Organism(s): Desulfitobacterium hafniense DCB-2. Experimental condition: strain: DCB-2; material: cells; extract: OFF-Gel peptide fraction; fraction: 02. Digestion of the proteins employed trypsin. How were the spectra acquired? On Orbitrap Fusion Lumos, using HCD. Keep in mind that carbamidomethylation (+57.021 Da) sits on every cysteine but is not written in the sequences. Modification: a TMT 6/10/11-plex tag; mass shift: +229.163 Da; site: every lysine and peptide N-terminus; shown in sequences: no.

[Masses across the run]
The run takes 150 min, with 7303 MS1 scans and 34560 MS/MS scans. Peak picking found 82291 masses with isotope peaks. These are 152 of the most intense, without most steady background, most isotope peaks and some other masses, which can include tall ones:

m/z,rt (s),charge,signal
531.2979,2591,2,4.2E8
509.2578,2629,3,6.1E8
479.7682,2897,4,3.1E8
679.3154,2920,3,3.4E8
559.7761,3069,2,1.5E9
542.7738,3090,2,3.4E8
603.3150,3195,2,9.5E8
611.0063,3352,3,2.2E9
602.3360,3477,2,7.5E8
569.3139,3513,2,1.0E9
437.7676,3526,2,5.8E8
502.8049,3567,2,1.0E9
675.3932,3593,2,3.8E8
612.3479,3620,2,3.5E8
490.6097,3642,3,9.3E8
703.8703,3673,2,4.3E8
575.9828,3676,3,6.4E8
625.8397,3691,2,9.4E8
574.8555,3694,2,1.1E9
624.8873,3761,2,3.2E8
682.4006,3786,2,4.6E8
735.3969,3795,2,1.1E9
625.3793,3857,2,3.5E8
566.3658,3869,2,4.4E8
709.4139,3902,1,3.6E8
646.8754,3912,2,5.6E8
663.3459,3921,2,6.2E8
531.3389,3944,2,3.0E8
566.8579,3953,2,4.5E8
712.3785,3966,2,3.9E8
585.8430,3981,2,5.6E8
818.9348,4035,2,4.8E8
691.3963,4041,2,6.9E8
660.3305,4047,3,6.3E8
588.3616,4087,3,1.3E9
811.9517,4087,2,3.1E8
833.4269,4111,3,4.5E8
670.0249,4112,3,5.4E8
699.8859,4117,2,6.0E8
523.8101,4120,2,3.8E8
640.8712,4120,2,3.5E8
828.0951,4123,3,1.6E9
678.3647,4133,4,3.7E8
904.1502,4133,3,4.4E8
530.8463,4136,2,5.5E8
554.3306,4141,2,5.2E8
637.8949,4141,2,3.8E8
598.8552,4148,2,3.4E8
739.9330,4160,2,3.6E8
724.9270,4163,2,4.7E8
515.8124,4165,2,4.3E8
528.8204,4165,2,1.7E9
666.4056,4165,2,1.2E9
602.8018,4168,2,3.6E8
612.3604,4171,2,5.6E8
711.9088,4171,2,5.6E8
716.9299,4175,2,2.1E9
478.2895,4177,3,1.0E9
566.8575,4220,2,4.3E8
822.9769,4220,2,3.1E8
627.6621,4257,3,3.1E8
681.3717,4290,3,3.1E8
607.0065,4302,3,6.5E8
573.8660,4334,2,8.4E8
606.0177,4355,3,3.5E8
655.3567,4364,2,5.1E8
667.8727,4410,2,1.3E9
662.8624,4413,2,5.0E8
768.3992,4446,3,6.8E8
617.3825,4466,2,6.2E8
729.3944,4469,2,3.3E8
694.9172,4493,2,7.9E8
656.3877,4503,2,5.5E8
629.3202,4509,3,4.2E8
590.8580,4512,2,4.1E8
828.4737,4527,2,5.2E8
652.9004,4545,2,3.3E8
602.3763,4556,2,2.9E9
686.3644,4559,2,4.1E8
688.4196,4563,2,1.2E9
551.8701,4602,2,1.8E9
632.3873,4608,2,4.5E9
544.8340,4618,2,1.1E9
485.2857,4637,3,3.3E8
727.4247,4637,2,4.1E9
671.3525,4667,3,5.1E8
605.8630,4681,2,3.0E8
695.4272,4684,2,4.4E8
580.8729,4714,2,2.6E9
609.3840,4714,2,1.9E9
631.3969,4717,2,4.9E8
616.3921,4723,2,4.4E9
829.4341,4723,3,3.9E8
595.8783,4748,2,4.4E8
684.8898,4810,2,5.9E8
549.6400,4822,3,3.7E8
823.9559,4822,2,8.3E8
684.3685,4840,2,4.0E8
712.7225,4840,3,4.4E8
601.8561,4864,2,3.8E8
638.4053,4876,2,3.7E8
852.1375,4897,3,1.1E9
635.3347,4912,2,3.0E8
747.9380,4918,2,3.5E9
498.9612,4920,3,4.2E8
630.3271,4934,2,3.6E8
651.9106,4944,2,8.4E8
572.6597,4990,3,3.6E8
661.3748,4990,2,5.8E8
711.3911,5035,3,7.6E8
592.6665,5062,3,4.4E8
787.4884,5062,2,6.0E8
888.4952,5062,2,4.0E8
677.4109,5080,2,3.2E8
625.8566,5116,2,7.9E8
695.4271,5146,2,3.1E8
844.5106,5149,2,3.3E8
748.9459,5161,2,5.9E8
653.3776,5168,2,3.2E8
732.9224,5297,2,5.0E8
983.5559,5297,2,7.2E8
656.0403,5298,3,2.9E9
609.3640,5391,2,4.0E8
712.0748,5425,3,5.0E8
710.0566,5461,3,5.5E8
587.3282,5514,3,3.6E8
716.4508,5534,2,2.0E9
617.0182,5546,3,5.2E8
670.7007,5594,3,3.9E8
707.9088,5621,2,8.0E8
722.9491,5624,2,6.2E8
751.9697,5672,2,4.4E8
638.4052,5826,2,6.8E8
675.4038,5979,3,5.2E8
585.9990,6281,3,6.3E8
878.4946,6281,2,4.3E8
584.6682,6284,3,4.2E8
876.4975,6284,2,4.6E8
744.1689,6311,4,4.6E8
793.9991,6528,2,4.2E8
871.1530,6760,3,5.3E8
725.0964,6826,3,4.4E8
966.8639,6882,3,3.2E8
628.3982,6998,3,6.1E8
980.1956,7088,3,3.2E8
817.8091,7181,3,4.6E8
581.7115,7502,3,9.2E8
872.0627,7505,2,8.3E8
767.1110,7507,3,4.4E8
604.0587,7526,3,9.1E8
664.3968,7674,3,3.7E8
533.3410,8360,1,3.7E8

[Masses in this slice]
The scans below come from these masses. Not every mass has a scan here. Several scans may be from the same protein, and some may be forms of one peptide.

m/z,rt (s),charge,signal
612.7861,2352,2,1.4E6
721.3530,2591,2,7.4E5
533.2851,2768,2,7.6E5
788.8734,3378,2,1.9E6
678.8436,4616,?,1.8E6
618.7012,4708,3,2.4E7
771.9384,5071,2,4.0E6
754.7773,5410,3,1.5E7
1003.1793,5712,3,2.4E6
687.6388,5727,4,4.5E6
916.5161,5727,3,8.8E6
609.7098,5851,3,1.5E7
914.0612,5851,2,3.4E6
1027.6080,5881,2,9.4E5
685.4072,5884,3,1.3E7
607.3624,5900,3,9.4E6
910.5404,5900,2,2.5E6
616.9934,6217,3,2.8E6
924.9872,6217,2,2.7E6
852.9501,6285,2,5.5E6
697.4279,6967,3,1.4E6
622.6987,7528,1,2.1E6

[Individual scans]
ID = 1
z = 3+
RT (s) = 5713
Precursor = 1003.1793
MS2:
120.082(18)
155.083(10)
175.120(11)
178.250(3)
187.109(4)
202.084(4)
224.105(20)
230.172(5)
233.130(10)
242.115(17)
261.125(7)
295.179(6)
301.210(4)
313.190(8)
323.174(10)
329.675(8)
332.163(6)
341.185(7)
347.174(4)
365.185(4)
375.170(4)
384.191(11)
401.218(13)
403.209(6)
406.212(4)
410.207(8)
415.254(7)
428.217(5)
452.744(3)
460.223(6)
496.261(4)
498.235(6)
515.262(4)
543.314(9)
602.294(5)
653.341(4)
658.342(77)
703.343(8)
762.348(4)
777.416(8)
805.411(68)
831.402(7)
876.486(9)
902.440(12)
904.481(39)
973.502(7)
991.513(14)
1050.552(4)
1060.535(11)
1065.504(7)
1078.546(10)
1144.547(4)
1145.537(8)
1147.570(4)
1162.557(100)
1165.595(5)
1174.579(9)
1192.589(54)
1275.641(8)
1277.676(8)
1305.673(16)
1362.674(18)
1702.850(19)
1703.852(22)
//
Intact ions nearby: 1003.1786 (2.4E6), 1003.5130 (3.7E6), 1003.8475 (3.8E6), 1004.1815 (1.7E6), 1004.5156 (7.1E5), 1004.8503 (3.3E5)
First choice: ANQDFVSSNIPGSVSIPYAQTSNPER
Match confidence: almost certain
From: Rhodanese domain protein (Dhaf_1508, B8FP35)
Matched peaks: 1162.557 y10; 658.342 b4; 805.411 b5; 1192.589 b9; 904.481 b6; 1703.852 y16 iso1; 224.105 int PGS-H2O; 1702.850 y16; 120.082 imm. F; 1362.674 y12; 242.115 int PGS; 1305.673 b10; 991.513 b7; 401.218 y3; 902.440 y8; 1060.535 b8-H2O; 384.191 y3-NH3; 175.120 y1; 233.130 int PY-CO; 155.083 int PG; 1078.546 b8; 1174.579 b9-H2O; 543.314 b3; 876.486 a6; 1145.537 y10-NH3; 1277.676 a10; 777.416 a5; 703.343 y6; 1275.641 y11; 261.125 int PY; 341.185 int PGSV; 973.502 b7-H2O; 831.402 y7; 1065.504 y9; 415.254 b2; 460.223 int PYAQ; 332.163 int PYA; 498.235 y4-NH3; 230.172 intact tag; 428.217 int PGSVS; 602.294 y5; 301.210 b1; 1144.547 y10-H2O; 187.109 int VS; 515.262 y4; 1050.552 a8; 202.084 int SN

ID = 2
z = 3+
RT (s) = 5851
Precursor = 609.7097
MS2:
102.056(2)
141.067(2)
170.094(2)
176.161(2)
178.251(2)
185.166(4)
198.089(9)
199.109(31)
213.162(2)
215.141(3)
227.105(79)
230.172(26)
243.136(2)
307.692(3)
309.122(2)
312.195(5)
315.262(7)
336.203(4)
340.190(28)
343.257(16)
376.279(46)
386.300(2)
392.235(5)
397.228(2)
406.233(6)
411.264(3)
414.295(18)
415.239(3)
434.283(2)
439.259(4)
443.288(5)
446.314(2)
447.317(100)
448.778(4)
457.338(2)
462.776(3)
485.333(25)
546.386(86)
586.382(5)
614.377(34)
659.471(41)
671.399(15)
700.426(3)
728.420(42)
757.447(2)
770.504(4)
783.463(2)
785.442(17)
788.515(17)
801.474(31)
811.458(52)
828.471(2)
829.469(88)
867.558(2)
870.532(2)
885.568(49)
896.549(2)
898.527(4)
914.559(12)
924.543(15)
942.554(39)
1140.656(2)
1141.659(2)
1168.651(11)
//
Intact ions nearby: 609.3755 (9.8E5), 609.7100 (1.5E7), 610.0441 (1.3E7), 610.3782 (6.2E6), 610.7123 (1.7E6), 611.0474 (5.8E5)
First choice: IAAEGGTLPEIVAK
Match confidence: almost certain
From: 3-hydroxyacyl-CoA dehydrogenase NAD-binding (Dhaf_4532, B8FWN5)
Matched peaks: 447.317 y2; 829.469 b7; 546.386 y3; 227.105 int PE; 811.458 b7-H2O; 885.568 y6; 376.279 y1; 728.420 b6; 659.471 y4; 942.554 b8; 614.377 b4; 801.474 a7; 199.109 int PE-CO; 340.190 int LPE; 230.172 intact tag; 485.333 b3; 414.295 b2; 788.515 y5; 343.257 b1; 924.543 b8-H2O; 671.399 b5; 914.559 a8; 1168.651 b10; 315.262 a1; 312.195 int TLP; 443.288 y6^2+; 586.382 a4; 770.504 y5-H2O; 185.166 int IV-CO; 439.259 int PEIV; 215.141 int TL; 700.426 a6; 1141.659 a10 iso1; 457.338 a3; 1140.656 a10; 213.162 int IV; 386.300 a2; 243.136 int EI; 102.056 imm. E; 434.283 y6-H2O^2+; 867.558 y6-H2O

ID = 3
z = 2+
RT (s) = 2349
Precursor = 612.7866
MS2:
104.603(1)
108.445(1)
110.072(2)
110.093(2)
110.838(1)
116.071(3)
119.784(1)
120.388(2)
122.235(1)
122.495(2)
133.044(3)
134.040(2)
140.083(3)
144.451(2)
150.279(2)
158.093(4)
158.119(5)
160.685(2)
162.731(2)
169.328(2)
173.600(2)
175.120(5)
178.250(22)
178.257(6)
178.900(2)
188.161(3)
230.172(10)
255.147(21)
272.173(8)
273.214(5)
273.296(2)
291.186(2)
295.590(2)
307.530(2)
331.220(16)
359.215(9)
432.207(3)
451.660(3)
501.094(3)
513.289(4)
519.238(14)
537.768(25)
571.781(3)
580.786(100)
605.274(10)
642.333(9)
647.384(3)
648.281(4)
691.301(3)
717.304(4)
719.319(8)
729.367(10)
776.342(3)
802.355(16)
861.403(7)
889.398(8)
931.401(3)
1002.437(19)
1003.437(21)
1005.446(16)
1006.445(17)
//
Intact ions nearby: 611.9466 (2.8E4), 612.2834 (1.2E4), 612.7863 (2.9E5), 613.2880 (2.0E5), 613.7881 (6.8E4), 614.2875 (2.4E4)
First choice: EM(ox)AESCPR
Match confidence: almost certain
From: DNA helicase RecQ (Dhaf_2928, B8FYM8)
Matched peaks: 580.786 precursor-CH4SO^2+; 255.147 y2-NH3; 331.220 a1; 802.355 y7-CH4SO; 519.238 y4; 230.172 intact tag; 729.367 b5-CH4SO; 359.215 b1; 642.333 b4-CH4SO; 272.173 y2; 719.319 y6; 889.398 b6-CH4SO; 175.120 y1; 513.289 b3-CH4SO; 158.093 y1-NH3; 648.281 y5; 432.207 y3; 133.044 imm. C(cam)

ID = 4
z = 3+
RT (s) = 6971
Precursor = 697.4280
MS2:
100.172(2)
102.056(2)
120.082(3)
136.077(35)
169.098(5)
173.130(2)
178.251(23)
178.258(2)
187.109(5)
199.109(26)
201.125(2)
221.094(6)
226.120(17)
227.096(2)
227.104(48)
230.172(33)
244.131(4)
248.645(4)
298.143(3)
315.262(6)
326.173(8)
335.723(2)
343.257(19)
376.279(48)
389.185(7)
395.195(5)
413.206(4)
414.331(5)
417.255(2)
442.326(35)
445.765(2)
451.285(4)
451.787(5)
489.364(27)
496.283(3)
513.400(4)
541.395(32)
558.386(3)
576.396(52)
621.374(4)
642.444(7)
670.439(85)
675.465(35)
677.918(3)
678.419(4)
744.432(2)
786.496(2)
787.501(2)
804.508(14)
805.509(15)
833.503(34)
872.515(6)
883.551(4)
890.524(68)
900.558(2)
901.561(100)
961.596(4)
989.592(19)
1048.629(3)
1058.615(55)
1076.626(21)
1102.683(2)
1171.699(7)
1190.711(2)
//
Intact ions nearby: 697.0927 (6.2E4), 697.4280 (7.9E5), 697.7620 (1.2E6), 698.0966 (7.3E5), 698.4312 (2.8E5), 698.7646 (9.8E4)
First choice: LVVEYGVSIPEVSLK
Match confidence: almost certain
From: Alkaline-shock protein (Dhaf_3506, B8FQ63)
Matched peaks: 901.561 y6; 670.439 b4; 890.524 b6; 1058.615 b8-H2O; 576.396 y3; 376.279 y1; 227.104 int PE; 675.465 y4; 442.326 b2; 136.077 imm. Y; 833.503 b5; 230.172 intact tag; 541.395 b3; 489.364 y2; 199.109 int PE-CO; 1076.626 b8; 989.592 b7; 343.257 b1; 226.120 int GVS-H2O; 805.509 a5; 804.508 y5; 326.173 int PEV; 642.444 a4; 1171.699 b9-H2O; 315.262 a1; 872.515 b6-H2O; 221.094 int YG; 169.098 int VS-H2O; 414.331 a2; 187.109 int VS; 961.596 a7; 513.400 a3; 451.285 y6^2+; 413.206 int PEVS; 883.551 y6-H2O; 244.131 int GVS; 1048.629 a8; 558.386 y3-H2O; 201.125 int SI; 173.130 int SI-CO; 102.056 imm. E; 787.501 y5-H2O iso1; 786.496 y5-H2O

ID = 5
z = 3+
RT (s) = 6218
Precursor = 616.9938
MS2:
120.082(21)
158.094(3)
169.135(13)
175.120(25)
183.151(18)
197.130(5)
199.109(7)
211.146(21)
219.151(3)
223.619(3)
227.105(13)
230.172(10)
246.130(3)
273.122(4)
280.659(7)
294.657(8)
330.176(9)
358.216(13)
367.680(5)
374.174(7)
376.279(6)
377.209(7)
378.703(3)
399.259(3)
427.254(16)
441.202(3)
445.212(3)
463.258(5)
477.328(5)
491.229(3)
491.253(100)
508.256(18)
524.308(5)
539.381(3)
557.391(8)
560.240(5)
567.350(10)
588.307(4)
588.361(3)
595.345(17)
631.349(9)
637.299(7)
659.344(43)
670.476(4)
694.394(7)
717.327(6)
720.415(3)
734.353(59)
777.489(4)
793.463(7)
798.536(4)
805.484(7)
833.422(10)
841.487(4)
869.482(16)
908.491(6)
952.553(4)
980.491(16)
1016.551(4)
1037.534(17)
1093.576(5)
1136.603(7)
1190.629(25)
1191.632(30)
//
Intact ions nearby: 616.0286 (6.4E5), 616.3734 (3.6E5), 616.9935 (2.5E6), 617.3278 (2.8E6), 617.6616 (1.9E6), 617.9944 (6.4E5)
First choice: M(ox)NPAPLFVPEFADR
Match confidence: almost certain
From: 3-hydroxyacyl-CoA dehydrogenase NAD-binding (Dhaf_4532, B8FWN5)
Matched peaks: 491.253 b2; 734.353 y6; 659.344 b4; 1191.632 y10 iso1; 1190.629 y10; 175.120 y1; 211.146 int PL; 120.082 imm. F; 508.256 y4; 183.151 int PL-CO; 595.345 b4-CH4SO; 427.254 b2-CH4SO; 869.482 b6; 980.491 y8; 227.105 int PE; 169.135 int VP-CO; 358.216 int PLF; 230.172 intact tag; 833.422 y7; 631.349 a4; 637.299 y5; 374.174 int PEF; 377.209 b1; 805.484 b6-CH4SO; 199.109 int PE-CO; 717.327 y6-NH3; 463.258 a2; 367.680 y6^2+; 1093.576 y9; 197.130 int VP; 524.308 b3-CH4SO; 560.240 int PEFAD; 841.487 a6; 1016.551 b7; 952.553 b7-CH4SO; 588.307 b3; 273.122 y2-NH3; 445.212 int PEFA; 158.094 y1-NH3; 491.229 y4-NH3

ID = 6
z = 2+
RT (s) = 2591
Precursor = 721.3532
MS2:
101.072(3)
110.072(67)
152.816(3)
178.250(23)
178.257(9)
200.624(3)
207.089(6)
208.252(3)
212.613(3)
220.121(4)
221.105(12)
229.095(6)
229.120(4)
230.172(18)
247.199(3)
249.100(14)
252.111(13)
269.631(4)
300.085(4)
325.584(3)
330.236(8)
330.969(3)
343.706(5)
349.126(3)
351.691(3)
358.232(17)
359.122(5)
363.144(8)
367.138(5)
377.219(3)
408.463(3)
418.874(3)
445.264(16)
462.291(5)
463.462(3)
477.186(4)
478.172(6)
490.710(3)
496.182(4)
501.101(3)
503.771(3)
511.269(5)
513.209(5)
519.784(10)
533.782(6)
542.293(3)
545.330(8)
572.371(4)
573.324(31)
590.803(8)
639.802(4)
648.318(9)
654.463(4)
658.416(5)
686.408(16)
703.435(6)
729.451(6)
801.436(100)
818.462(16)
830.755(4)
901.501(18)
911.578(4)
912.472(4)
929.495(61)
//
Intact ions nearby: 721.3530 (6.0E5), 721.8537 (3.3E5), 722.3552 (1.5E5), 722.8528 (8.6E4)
First choice: QSQLDQHNNE
Match confidence: almost certain
From: Transcriptional regulator, HxlR family (Dhaf_1607, B8FPD1)
Matched peaks: 801.436 b5; 110.072 imm. H; 929.495 b6; 573.324 b3; 230.172 intact tag; 901.501 a6; 358.232 b1; 445.264 b2; 686.408 b4; 252.111 int HN; 330.236 a1; 545.330 a3; 590.803 b8^2+; 229.095 int NN; 533.782 b7^2+; 359.122 y3-NH3; 513.209 y4; 658.416 a4; 229.120 int LD; 912.472 b6-NH3; 496.182 y4-NH3; 490.710 y8-NH3^2+; 101.072 imm. Q

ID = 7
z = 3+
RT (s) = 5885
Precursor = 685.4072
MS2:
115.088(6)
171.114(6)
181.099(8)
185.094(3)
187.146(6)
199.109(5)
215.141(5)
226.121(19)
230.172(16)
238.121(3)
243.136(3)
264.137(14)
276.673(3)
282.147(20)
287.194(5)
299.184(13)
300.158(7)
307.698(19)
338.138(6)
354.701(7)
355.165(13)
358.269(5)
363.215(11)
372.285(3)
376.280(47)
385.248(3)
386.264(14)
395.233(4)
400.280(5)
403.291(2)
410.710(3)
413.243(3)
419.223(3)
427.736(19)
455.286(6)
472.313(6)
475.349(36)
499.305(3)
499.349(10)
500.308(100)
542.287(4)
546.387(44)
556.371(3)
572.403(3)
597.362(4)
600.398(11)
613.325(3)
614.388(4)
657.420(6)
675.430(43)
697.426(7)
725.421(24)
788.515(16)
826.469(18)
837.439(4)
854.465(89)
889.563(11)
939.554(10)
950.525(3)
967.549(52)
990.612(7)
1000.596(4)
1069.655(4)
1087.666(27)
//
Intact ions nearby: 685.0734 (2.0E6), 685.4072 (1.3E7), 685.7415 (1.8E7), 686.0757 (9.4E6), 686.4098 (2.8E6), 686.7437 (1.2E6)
First choice: GVNPQELPTTLEAVK
Match confidence: almost certain
From: Phosphoglucomutase (Dhaf_2815, B8FXC0)
Matched peaks: 500.308 b3; 854.465 b6; 967.549 b7; 376.280 y1; 546.387 y3; 675.430 y4; 475.349 y2; 1087.666 y8; 725.421 b5; 282.147 int PTT-H2O; 226.121 int PQ; 826.469 y13-NH3^2+; 788.515 y5; 230.172 intact tag; 386.264 b2; 355.165 int PQE; 889.563 y6; 939.554 a7; 181.099 int PT-H2O; 990.612 y7; 697.426 a5; 300.158 int PTT; 472.313 a3; 657.420 y4-H2O; 171.114 int AV; 187.146 int TL-CO; 215.141 int TL; 358.269 a2; 287.194 b1; 199.109 int PT; 542.287 int PTTLE; 1069.655 y8-H2O; 597.362 b4; 837.439 b6-NH3; 243.136 int EL; 413.243 int LPTT; 613.325 int PTTLEA; 950.525 b7-NH3

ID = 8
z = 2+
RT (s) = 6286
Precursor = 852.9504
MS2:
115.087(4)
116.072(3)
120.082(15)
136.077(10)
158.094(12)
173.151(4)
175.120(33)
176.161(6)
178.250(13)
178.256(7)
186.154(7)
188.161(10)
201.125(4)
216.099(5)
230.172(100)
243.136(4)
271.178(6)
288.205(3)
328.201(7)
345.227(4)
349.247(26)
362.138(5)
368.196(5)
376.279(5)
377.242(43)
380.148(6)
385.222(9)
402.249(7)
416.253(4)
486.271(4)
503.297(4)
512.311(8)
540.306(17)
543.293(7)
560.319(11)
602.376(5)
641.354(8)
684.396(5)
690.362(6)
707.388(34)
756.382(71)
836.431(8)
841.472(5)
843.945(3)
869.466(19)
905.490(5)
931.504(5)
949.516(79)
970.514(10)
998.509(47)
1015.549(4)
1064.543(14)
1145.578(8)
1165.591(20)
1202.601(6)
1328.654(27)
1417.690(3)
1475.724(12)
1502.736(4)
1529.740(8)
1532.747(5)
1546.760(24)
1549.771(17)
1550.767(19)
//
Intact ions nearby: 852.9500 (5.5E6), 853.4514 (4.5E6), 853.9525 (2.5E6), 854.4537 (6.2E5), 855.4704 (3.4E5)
First choice: FYTDLEFGTGGLR
Match confidence: almost certain
From: Phosphoglucomutase (Dhaf_2815, B8FXC0)
Matched peaks: 230.172 intact tag; 949.516 y9; 756.382 b4; 998.509 b6; 377.242 b1; 707.388 y7; 175.120 y1; 1328.654 y12; 349.247 a1; 1165.591 y11; 869.466 b5; 540.306 b2; 120.082 imm. F; 1064.543 y10; 158.094 y1-NH3; 560.319 y6; 136.077 imm. Y; 970.514 a6; 385.222 y4-NH3; 641.354 b3; 1145.578 b7; 512.311 a2; 836.431 y8; 543.293 y6-NH3; 402.249 y4; 328.201 y3-NH3; 690.362 y7-NH3; 271.178 y2-NH3; 380.148 int YTD; 1202.601 b8; 931.504 y9-H2O; 362.138 int YTD-H2O; 841.472 a5; 216.099 int GTG; 486.271 y5-NH3; 243.136 int LE; 345.227 y3; 503.297 y5; 288.205 y2; 1417.690 b11; 843.945 precursor-H2O^2+

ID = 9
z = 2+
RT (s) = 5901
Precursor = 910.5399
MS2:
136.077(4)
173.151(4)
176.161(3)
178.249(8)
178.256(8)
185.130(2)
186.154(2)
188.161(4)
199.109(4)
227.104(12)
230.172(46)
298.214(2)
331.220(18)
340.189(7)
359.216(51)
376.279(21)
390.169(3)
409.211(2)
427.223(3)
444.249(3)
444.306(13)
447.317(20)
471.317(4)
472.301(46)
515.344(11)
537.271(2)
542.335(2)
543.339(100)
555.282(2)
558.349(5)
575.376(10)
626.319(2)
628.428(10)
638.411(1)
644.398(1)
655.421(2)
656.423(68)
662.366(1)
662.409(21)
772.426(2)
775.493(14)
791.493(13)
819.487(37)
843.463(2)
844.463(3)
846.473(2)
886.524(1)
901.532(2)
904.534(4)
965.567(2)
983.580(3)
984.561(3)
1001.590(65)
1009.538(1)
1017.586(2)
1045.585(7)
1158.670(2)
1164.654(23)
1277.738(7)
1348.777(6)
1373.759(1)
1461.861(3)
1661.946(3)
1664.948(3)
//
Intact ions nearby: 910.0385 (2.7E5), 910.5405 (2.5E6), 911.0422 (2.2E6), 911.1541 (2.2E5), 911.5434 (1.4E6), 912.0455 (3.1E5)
First choice: ELALYPELSQAK
Match confidence: almost certain
From: Phosphoglucomutase (Dhaf_2815, B8FXC0)
Matched peaks: 543.339 b3; 656.423 b4; 1001.590 y7; 359.216 b1; 230.172 intact tag; 472.301 b2; 819.487 b5; 1164.654 y8; 376.279 y1; 662.409 y4; 447.317 y2; 331.220 a1; 775.493 y5; 791.493 a5; 444.306 a2; 227.104 int PE; 515.344 a3; 628.428 a4; 575.376 y3; 340.189 int PEL; 1277.738 y9; 1045.585 b7; 1348.777 y10; 558.349 y3-NH3; 904.534 y6; 136.077 imm. Y; 199.109 int PE-CO; 983.580 y7-H2O; 1461.861 y11; 984.561 y7-NH3; 427.223 int PELS; 390.169 int YPE; 185.130 int LA; 1158.670 b8; 1017.586 a7; 298.214 int LAL; 626.319 int PELSQA; 555.282 int PELSQ; 901.532 precursor-H2O^2+; 644.398 y4-H2O; 886.524 y6-H2O; 638.411 b4-H2O; 1373.759 b10

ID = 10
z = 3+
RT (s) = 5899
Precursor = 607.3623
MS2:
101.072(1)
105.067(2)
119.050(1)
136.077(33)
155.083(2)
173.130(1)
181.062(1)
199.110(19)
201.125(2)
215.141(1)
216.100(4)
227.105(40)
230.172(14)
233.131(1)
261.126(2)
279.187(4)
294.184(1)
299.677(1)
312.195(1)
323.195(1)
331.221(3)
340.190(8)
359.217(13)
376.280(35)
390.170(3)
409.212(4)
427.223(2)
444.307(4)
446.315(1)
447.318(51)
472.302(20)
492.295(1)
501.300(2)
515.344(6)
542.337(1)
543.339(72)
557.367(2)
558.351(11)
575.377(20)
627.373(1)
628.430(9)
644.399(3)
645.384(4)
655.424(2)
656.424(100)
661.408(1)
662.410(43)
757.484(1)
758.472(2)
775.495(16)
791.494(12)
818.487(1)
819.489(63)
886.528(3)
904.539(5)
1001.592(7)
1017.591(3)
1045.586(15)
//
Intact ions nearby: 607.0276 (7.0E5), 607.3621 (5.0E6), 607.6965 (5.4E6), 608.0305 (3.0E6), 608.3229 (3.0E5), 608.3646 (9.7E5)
Same neutral mass as scan 9, at another charge and at about the same time. Shared peaks include that scan's b7, y1, y2, y3, y4, y5, y6 and y7.
First choice: ELALYPELSQAK
Match confidence: almost certain
From: Phosphoglucomutase (Dhaf_2815, B8FXC0)
Matched peaks: 656.424 b4; 543.339 b3; 819.489 b5; 447.318 y2; 662.410 y4; 227.105 int PE; 376.280 y1; 136.077 imm. Y; 575.377 y3; 472.302 b2; 199.110 int PE-CO; 775.495 y5; 1045.586 b7; 230.172 intact tag; 359.217 b1; 791.494 a5; 558.351 y3-NH3; 628.430 a4; 340.190 int PEL; 1001.592 y7; 515.344 a3; 904.539 y6; 216.100 int SQ; 645.384 y4-NH3; 444.307 a2; 644.399 y4-H2O; 331.221 a1; 1017.591 a7; 390.170 int YPE; 886.528 y6-H2O; 427.223 int PELS; 501.300 y7^2+; 261.126 int YP; 201.125 int LS; 557.367 y3-H2O; 758.472 y5-NH3; 101.072 imm. Q; 757.484 y5-H2O; 323.195 y4-NH3^2+; 173.130 int LS-CO; 233.131 int YP-CO; 492.295 y7-H2O^2+

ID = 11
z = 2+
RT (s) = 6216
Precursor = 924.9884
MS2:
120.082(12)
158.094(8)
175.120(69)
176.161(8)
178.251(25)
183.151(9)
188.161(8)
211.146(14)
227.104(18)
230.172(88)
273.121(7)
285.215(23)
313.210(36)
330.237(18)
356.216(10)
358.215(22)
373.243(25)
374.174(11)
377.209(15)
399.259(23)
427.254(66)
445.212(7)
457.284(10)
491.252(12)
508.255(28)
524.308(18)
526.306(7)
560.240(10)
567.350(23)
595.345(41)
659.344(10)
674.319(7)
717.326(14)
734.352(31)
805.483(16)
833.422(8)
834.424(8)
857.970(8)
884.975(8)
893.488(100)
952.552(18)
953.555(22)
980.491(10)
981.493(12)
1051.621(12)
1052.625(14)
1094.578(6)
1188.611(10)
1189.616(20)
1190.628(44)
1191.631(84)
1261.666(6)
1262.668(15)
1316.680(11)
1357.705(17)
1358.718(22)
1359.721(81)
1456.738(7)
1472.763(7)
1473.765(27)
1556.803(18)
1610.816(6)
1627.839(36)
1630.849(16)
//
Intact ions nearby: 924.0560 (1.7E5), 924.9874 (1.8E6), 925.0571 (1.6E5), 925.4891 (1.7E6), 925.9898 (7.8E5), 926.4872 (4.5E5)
Same neutral mass as scan 5, in a different charge state and at about the same time. Recurring here: that scan's b2, b4, y1, y4, y6, y7, y8 and y10.
First choice: M(ox)NPAPLFVPEFADR
Match confidence: almost certain
From: 3-hydroxyacyl-CoA dehydrogenase NAD-binding (Dhaf_4532, B8FWN5)
Matched peaks: 230.172 intact tag; 175.120 y1; 427.254 b2-CH4SO; 1190.628 y10; 595.345 b4-CH4SO; 734.352 y6; 508.255 y4; 358.215 int PLF; 1358.718 y12; 524.308 b3-CH4SO; 952.552 b7-CH4SO; 805.483 b6-CH4SO; 377.209 b1; 717.326 y6-NH3; 1052.625 b8-CH4SO iso1; 491.252 b2; 981.493 y8 iso1; 120.082 imm. F; 1051.621 b8-CH4SO; 374.174 int PEF; 980.491 y8; 457.284 int PLFV; 659.344 b4; 560.240 int PEFAD; 158.094 y1-NH3; 834.424 y7 iso1; 833.422 y7; 273.121 y2-NH3; 1472.763 y13; 526.306 int PAPLF; 445.212 int PEFA; 1261.666 y11

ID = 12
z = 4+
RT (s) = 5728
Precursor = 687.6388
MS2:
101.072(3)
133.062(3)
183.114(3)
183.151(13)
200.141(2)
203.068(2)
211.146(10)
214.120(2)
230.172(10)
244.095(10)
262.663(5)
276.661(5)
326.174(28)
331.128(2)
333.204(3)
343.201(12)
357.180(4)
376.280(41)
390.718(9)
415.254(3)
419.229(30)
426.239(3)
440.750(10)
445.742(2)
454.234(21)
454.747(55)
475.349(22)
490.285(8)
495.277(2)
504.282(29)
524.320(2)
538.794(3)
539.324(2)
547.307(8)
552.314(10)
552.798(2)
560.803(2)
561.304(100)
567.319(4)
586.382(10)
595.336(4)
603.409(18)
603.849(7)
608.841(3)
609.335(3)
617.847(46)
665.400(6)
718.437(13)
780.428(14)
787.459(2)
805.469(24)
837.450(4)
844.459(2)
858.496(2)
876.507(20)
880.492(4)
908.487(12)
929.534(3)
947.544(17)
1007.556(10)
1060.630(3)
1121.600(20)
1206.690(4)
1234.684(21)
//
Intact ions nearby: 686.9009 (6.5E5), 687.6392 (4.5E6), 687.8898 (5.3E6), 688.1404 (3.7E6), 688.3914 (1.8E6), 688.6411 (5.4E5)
First choice: QGHLDGAVNIPLDQLAASDQVK
Match confidence: highly likely
From: Rhodanese domain protein (Dhaf_1508, B8FP35)
Matched peaks: 561.304 b9^2+; 454.747 b7^2+; 617.847 b10^2+; 376.280 y1; 419.229 b6^2+; 504.282 b8^2+; 326.174 int PLD; 805.469 y5; 475.349 y2; 1234.684 b10; 454.234 int PLDQ; 1121.600 b9; 876.507 y6; 603.409 y3; 947.544 y7; 780.428 b5; 183.151 int IP-CO; 718.437 y4; 908.487 b7; 343.201 int LAAS; 552.314 b3; 244.095 int DQ; 586.382 y3-NH3; 211.146 int IP; 1007.556 b8; 230.172 intact tag; 390.718 b5^2+; 665.400 b4; 276.661 b3^2+; 1206.690 a10; 567.319 int PLDQL; 837.450 b6; 880.492 a7; 357.180 int LDQ; 101.072 imm. Q; 1060.630 y8; 333.204 b4^2+; 609.335 b10-NH3^2+; 929.534 y7-H2O; 415.254 b2; 608.841 b10-H2O^2+; 445.742 b7-H2O^2+; 858.496 y6-H2O; 844.459 b14^2+; 331.128 int SDQ; 524.320 a3; 203.068 int SD; 214.120 int VN; 787.459 y5-H2O; 495.277 b8-H2O^2+

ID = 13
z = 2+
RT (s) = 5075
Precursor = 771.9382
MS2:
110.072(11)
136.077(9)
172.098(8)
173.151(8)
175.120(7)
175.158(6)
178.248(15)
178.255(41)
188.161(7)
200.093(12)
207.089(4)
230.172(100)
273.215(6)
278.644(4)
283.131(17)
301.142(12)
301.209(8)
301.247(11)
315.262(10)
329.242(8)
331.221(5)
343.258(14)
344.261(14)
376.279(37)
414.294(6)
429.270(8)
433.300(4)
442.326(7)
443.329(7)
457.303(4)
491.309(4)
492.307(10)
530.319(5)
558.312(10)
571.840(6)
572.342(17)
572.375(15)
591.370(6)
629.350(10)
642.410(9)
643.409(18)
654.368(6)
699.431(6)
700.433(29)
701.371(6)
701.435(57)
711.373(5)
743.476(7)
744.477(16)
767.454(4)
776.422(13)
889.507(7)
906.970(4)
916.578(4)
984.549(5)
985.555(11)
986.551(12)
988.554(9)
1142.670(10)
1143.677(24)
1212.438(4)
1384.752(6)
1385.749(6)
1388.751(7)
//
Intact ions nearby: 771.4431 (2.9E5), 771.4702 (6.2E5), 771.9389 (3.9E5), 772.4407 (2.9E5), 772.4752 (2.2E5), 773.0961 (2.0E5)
First choice: AQEAFLYDK
Match confidence: almost certain
From: DNA helicase RecQ (Dhaf_2928, B8FYM8)
Matched peaks: 230.172 intact tag; 376.279 y1; 776.422 b5; 986.551 y6 iso1; 985.555 y6; 629.350 b4; 558.312 b3; 136.077 imm. Y; 301.209 b1; 429.270 b2; 889.507 b6; 273.215 a1; 654.368 y3; 530.319 a3; 767.454 y4; 491.309 y2

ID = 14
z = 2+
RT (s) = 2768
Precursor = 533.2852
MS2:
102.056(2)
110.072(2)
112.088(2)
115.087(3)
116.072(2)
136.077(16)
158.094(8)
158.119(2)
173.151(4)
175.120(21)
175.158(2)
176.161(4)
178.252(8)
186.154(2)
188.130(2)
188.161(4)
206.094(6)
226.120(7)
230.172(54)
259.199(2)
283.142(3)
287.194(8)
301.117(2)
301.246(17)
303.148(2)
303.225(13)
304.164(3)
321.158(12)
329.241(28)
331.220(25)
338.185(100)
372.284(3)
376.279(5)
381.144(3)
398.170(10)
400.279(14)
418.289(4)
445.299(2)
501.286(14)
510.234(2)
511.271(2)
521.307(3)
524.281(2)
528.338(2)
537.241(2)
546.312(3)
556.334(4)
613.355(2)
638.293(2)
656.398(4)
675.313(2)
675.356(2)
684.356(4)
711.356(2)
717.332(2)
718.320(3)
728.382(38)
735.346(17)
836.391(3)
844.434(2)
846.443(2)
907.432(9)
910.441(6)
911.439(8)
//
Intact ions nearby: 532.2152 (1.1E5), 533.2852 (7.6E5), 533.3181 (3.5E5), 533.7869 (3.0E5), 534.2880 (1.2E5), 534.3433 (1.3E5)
First choice: TPQGDYR
Match confidence: almost certain
From: Phosphoglucomutase (Dhaf_2815, B8FXC0)
Matched peaks: 338.185 y2; 230.172 intact tag; 728.382 b5; 331.220 b1; 175.120 y1; 735.346 y6; 136.077 imm. Y; 400.279 a2; 303.225 a1; 321.158 y2-NH3; 398.170 int PQGD; 158.094 y1-NH3; 226.120 int PQ; 556.334 b3; 283.142 int PQG; 718.320 y6-NH3; 613.355 b4; 528.338 a3; 717.332 y6-H2O; 510.234 y4; 711.356 b5-NH3; 524.281 precursor-H2O^2+; 301.117 int QGD; 638.293 y5; 112.088 imm. R-NH3

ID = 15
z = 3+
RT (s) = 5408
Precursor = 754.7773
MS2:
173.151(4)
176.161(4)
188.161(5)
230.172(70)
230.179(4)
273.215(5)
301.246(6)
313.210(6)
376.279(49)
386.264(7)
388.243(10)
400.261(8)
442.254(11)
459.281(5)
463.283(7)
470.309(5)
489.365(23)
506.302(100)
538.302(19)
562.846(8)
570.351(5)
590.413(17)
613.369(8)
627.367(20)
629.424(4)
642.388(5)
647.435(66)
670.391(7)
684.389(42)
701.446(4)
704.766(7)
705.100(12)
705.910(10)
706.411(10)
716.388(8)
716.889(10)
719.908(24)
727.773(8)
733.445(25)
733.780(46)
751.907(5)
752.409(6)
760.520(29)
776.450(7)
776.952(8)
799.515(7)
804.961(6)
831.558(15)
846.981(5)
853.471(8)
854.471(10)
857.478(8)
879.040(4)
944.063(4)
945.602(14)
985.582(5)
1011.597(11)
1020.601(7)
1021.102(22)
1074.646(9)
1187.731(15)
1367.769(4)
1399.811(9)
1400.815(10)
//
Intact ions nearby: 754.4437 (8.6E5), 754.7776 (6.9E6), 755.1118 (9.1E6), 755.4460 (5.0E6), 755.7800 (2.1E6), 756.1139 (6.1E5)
First choice: M(ox)EKPDIENALGTIK
Match confidence: almost certain
From: Alkaline-shock protein (Dhaf_3506, B8FQ63)
Matched peaks: 230.172 intact tag; 647.435 y4; 376.279 y1; 733.780 precursor-CH4SO^3+ iso1; 760.520 y5; 733.445 precursor-CH4SO^3+; 489.365 y2; 538.302 b5^2+; 590.413 y3; 1187.731 y9; 831.558 y6; 945.602 y7; 442.254 b2-CH4SO; 1011.597 b5-CH4SO; 716.889 b8^2+ iso1; 1400.815 y11 iso1; 1399.811 y11; 1074.646 y8; 716.388 b8^2+; 799.515 b3-CH4SO; 752.409 b9^2+ iso1; 570.351 int KPD; 751.907 b9^2+; 879.040 y12^2+; 629.424 y4-H2O; 1367.769 b8-CH4SO

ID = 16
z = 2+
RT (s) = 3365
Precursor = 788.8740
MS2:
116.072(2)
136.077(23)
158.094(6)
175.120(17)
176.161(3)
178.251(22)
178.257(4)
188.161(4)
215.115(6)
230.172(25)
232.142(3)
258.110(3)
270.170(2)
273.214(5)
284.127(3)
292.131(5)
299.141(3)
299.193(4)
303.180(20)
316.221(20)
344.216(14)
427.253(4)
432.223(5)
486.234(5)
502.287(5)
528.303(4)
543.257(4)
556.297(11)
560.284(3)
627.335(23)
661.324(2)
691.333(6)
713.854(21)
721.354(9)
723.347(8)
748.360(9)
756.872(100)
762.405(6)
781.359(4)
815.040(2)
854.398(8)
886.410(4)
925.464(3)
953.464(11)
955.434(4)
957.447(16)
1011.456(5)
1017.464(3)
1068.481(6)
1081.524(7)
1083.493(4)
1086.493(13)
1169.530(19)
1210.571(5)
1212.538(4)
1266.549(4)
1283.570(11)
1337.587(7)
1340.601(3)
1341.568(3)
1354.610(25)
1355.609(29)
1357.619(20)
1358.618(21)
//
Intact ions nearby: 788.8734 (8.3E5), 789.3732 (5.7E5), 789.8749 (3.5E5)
First choice: NM(ox)EAYYQEAGR
Match confidence: almost certain
From: DNA helicase RecQ (Dhaf_2928, B8FYM8)
Matched peaks: 756.872 precursor-CH4SO^2+; 230.172 intact tag; 136.077 imm. Y; 627.335 b4-CH4SO; 303.180 y3; 316.221 a1; 1169.530 y10-CH4SO; 175.120 y1; 957.447 y8; 344.216 b1; 1086.493 y9; 556.297 b3-CH4SO; 953.464 b6-CH4SO; 723.347 y6; 854.398 b5; 1081.524 b7-CH4SO; 158.094 y1-NH3; 691.333 b4; 1068.481 y9-H2O; 215.115 y2-NH3; 432.223 y4; 1210.571 b8-CH4SO; 886.410 y7; 543.257 y5-NH3; 427.253 b2-CH4SO; 1017.464 b6; 232.142 y2; 258.110 int EAG; 560.284 y5

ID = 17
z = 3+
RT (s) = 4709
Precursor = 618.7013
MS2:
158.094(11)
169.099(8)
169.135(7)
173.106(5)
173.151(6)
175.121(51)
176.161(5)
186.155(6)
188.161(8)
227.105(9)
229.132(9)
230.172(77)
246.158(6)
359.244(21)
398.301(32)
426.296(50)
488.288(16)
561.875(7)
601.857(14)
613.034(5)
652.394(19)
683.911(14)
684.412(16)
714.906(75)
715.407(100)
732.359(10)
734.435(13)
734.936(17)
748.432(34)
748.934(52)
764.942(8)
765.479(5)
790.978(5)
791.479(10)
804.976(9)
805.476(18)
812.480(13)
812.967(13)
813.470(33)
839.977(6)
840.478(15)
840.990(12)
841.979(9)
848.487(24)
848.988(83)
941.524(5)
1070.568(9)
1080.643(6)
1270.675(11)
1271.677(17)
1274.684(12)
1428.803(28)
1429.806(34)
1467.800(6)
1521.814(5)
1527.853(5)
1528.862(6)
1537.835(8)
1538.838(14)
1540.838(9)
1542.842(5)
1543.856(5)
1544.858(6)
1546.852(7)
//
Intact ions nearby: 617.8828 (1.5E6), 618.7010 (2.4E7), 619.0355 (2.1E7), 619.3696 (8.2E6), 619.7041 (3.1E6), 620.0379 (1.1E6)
First choice: PVPEIKDEELAR
Match confidence: almost certain
From: Alkaline-shock protein (Dhaf_3506, B8FQ63)
Matched peaks: 715.407 y10^2+ iso1; 230.172 intact tag; 714.906 y10^2+; 748.934 b9^2+ iso1; 175.121 y1; 426.296 b2; 1429.806 y10 iso1; 748.432 b9^2+; 398.301 a2; 1428.803 y10; 359.244 y3; 652.394 b4; 488.288 y4; 684.412 b8^2+ iso1; 683.911 b8^2+; 601.857 y8^2+; 812.480 int PEIKD; 158.094 y1-NH3; 732.359 y6; 804.976 b10^2+; 229.132 y2-NH3; 561.875 b6^2+; 246.158 y2; 941.524 int PEIKDE; 765.479 b5

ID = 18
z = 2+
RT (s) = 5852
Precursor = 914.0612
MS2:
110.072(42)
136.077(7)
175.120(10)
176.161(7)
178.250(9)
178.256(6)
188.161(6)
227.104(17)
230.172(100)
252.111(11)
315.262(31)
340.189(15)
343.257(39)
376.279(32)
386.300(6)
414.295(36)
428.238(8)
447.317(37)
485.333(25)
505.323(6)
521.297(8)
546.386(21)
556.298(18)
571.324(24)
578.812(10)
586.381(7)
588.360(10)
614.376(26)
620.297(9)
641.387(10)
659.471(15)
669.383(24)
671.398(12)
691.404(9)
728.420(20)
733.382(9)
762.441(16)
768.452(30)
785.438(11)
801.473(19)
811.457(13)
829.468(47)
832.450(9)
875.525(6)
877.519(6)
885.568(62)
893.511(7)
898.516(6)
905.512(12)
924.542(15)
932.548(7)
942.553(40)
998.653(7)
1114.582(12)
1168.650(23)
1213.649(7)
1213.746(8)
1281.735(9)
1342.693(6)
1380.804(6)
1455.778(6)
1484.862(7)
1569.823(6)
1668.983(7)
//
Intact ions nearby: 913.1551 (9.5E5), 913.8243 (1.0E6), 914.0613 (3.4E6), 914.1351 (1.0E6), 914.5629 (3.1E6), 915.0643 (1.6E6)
The same neutral mass as scan 2, at another charge and at about the same time. Recurring here: that scan's b7, b8, b10, y1, y2, y3, y4 and y6.
First choice: IAAEGGTLPEIVAK
Match confidence: almost certain
From: 3-hydroxyacyl-CoA dehydrogenase NAD-binding (Dhaf_4532, B8FWN5)
Matched peaks: 230.172 intact tag; 885.568 y6; 829.468 b7; 942.553 b8; 343.257 b1; 447.317 y2; 414.295 b2; 376.279 y1; 315.262 a1; 614.376 b4; 485.333 b3; 1168.650 b10; 546.386 y3; 728.420 b6; 801.473 a7; 227.104 int PE; 340.189 int LPE; 659.471 y4; 924.542 b8-H2O; 811.457 b7-H2O; 671.398 b5; 1281.735 b11; 1213.746 y10; 586.381 a4; 1484.862 y13; 998.653 y7; 1380.804 b12; 386.300 a2

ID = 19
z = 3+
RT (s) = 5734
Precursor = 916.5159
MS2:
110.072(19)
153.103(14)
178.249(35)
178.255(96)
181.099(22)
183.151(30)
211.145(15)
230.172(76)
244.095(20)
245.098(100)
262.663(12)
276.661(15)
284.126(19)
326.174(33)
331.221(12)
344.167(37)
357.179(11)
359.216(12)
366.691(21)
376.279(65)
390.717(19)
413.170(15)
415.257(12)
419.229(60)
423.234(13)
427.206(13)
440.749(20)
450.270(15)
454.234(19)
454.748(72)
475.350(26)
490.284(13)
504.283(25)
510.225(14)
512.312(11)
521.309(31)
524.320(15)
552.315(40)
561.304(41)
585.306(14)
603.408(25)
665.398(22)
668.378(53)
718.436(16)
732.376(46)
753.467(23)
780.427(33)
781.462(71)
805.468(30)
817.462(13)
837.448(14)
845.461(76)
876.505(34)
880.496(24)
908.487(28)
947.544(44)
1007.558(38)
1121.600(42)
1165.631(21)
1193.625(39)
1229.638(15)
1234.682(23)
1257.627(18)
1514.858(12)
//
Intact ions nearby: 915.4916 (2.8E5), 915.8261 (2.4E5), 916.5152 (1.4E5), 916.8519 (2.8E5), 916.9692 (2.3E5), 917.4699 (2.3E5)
The same neutral mass as scan 12, at another charge and at about the same time. Shared peaks include scan 12's b10, y1, y2, y3, y4, y5, y6 and y7.
First choice: QGHLDGAVNIPLDQLAASDQVK
Match confidence: almost certain
From: Rhodanese domain protein (Dhaf_1508, B8FP35)
Matched peaks: 230.172 intact tag; 454.748 b7^2+; 376.279 y1; 419.229 b6^2+; 947.544 y7; 1121.600 b9; 561.304 b9^2+; 552.315 b3; 1007.558 b8; 876.505 y6; 780.427 b5; 326.174 int PLD; 805.468 y5; 908.487 b7; 475.350 y2; 504.283 b8^2+; 603.408 y3; 880.496 a7; 1234.682 b10; 665.398 b4; 244.095 int DGA; 390.717 b5^2+; 110.072 imm. H; 454.234 int PLDQ; 718.436 y4; 276.661 b3^2+; 524.320 a3; 837.448 b6; 415.257 b2; 357.179 int LDQ

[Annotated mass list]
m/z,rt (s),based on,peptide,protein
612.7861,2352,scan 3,EM(ox)AESCPR,DNA helicase RecQ (B8FYM8)
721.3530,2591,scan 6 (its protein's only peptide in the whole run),QSQLDQHNNE,"Transcriptional regulator, HxlR family (B8FPD1) (rests on one peptide)"
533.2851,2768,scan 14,TPQGDYR,Phosphoglucomutase (B8FXC0)
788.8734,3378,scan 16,NM(ox)EAYYQEAGR,DNA helicase RecQ (B8FYM8)
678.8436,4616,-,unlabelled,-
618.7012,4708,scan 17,PVPEIKDEELAR,Alkaline-shock protein (B8FQ63)
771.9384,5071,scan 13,AQEAFLYDK,DNA helicase RecQ (B8FYM8)
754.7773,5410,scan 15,M(ox)EKPDIENALGTIK,Alkaline-shock protein (B8FQ63)
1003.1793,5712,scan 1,ANQDFVSSNIPGSVSIPYAQTSNPER,Rhodanese domain protein (B8FP35)
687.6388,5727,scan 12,QGHLDGAVNIPLDQLAASDQVK,Rhodanese domain protein (B8FP35)
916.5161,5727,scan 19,QGHLDGAVNIPLDQLAASDQVK,Rhodanese domain protein (B8FP35)
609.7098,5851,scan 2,IAAEGGTLPEIVAK,3-hydroxyacyl-CoA dehydrogenase NAD-binding (B8FWN5)
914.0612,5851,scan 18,IAAEGGTLPEIVAK,3-hydroxyacyl-CoA dehydrogenase NAD-binding (B8FWN5)
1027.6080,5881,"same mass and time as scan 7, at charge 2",GVNPQELPTTLEAVK,Phosphoglucomutase (B8FXC0)
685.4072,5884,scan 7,GVNPQELPTTLEAVK,Phosphoglucomutase (B8FXC0)
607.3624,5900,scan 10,ELALYPELSQAK,Phosphoglucomutase (B8FXC0)
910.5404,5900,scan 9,ELALYPELSQAK,Phosphoglucomutase (B8FXC0)
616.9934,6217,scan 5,M(ox)NPAPLFVPEFADR,3-hydroxyacyl-CoA dehydrogenase NAD-binding (B8FWN5)
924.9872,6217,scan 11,M(ox)NPAPLFVPEFADR,3-hydroxyacyl-CoA dehydrogenase NAD-binding (B8FWN5)
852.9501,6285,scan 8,FYTDLEFGTGGLR,Phosphoglucomutase (B8FXC0)
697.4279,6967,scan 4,LVVEYGVSIPEVSLK,Alkaline-shock protein (B8FQ63)
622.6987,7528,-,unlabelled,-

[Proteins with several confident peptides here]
- Scans 1, 12 and 19: 2 peptides of Rhodanese domain protein (Dhaf_1508, B8FP35). These scans cover residues 87-112 and 251-272 of its 352 residues.
- Scans 2, 5, 11 and 18: 2 peptides of 3-hydroxyacyl-CoA dehydrogenase NAD-binding (Dhaf_4532, B8FWN5). These scans cover residues 70-83 and 416-429 of its 795 residues.
- Scans 3, 13 and 16: 3 peptides of DNA helicase RecQ (Dhaf_2928, B8FYM8). These scans cover residues 271-279, 309-319 and 551-558 of its 728 residues.
- Scans 4, 15 and 17: 3 peptides of Alkaline-shock protein (Dhaf_3506, B8FQ63). These scans cover residues 1-14, 74-88 and 119-130 of its 132 residues.
- Scans 7, 8, 9, 10 and 14: 4 peptides of Phosphoglucomutase (Dhaf_2815, B8FXC0). These scans cover residues 36-48, 215-226, 314-320 and 552-566 of its 575 residues.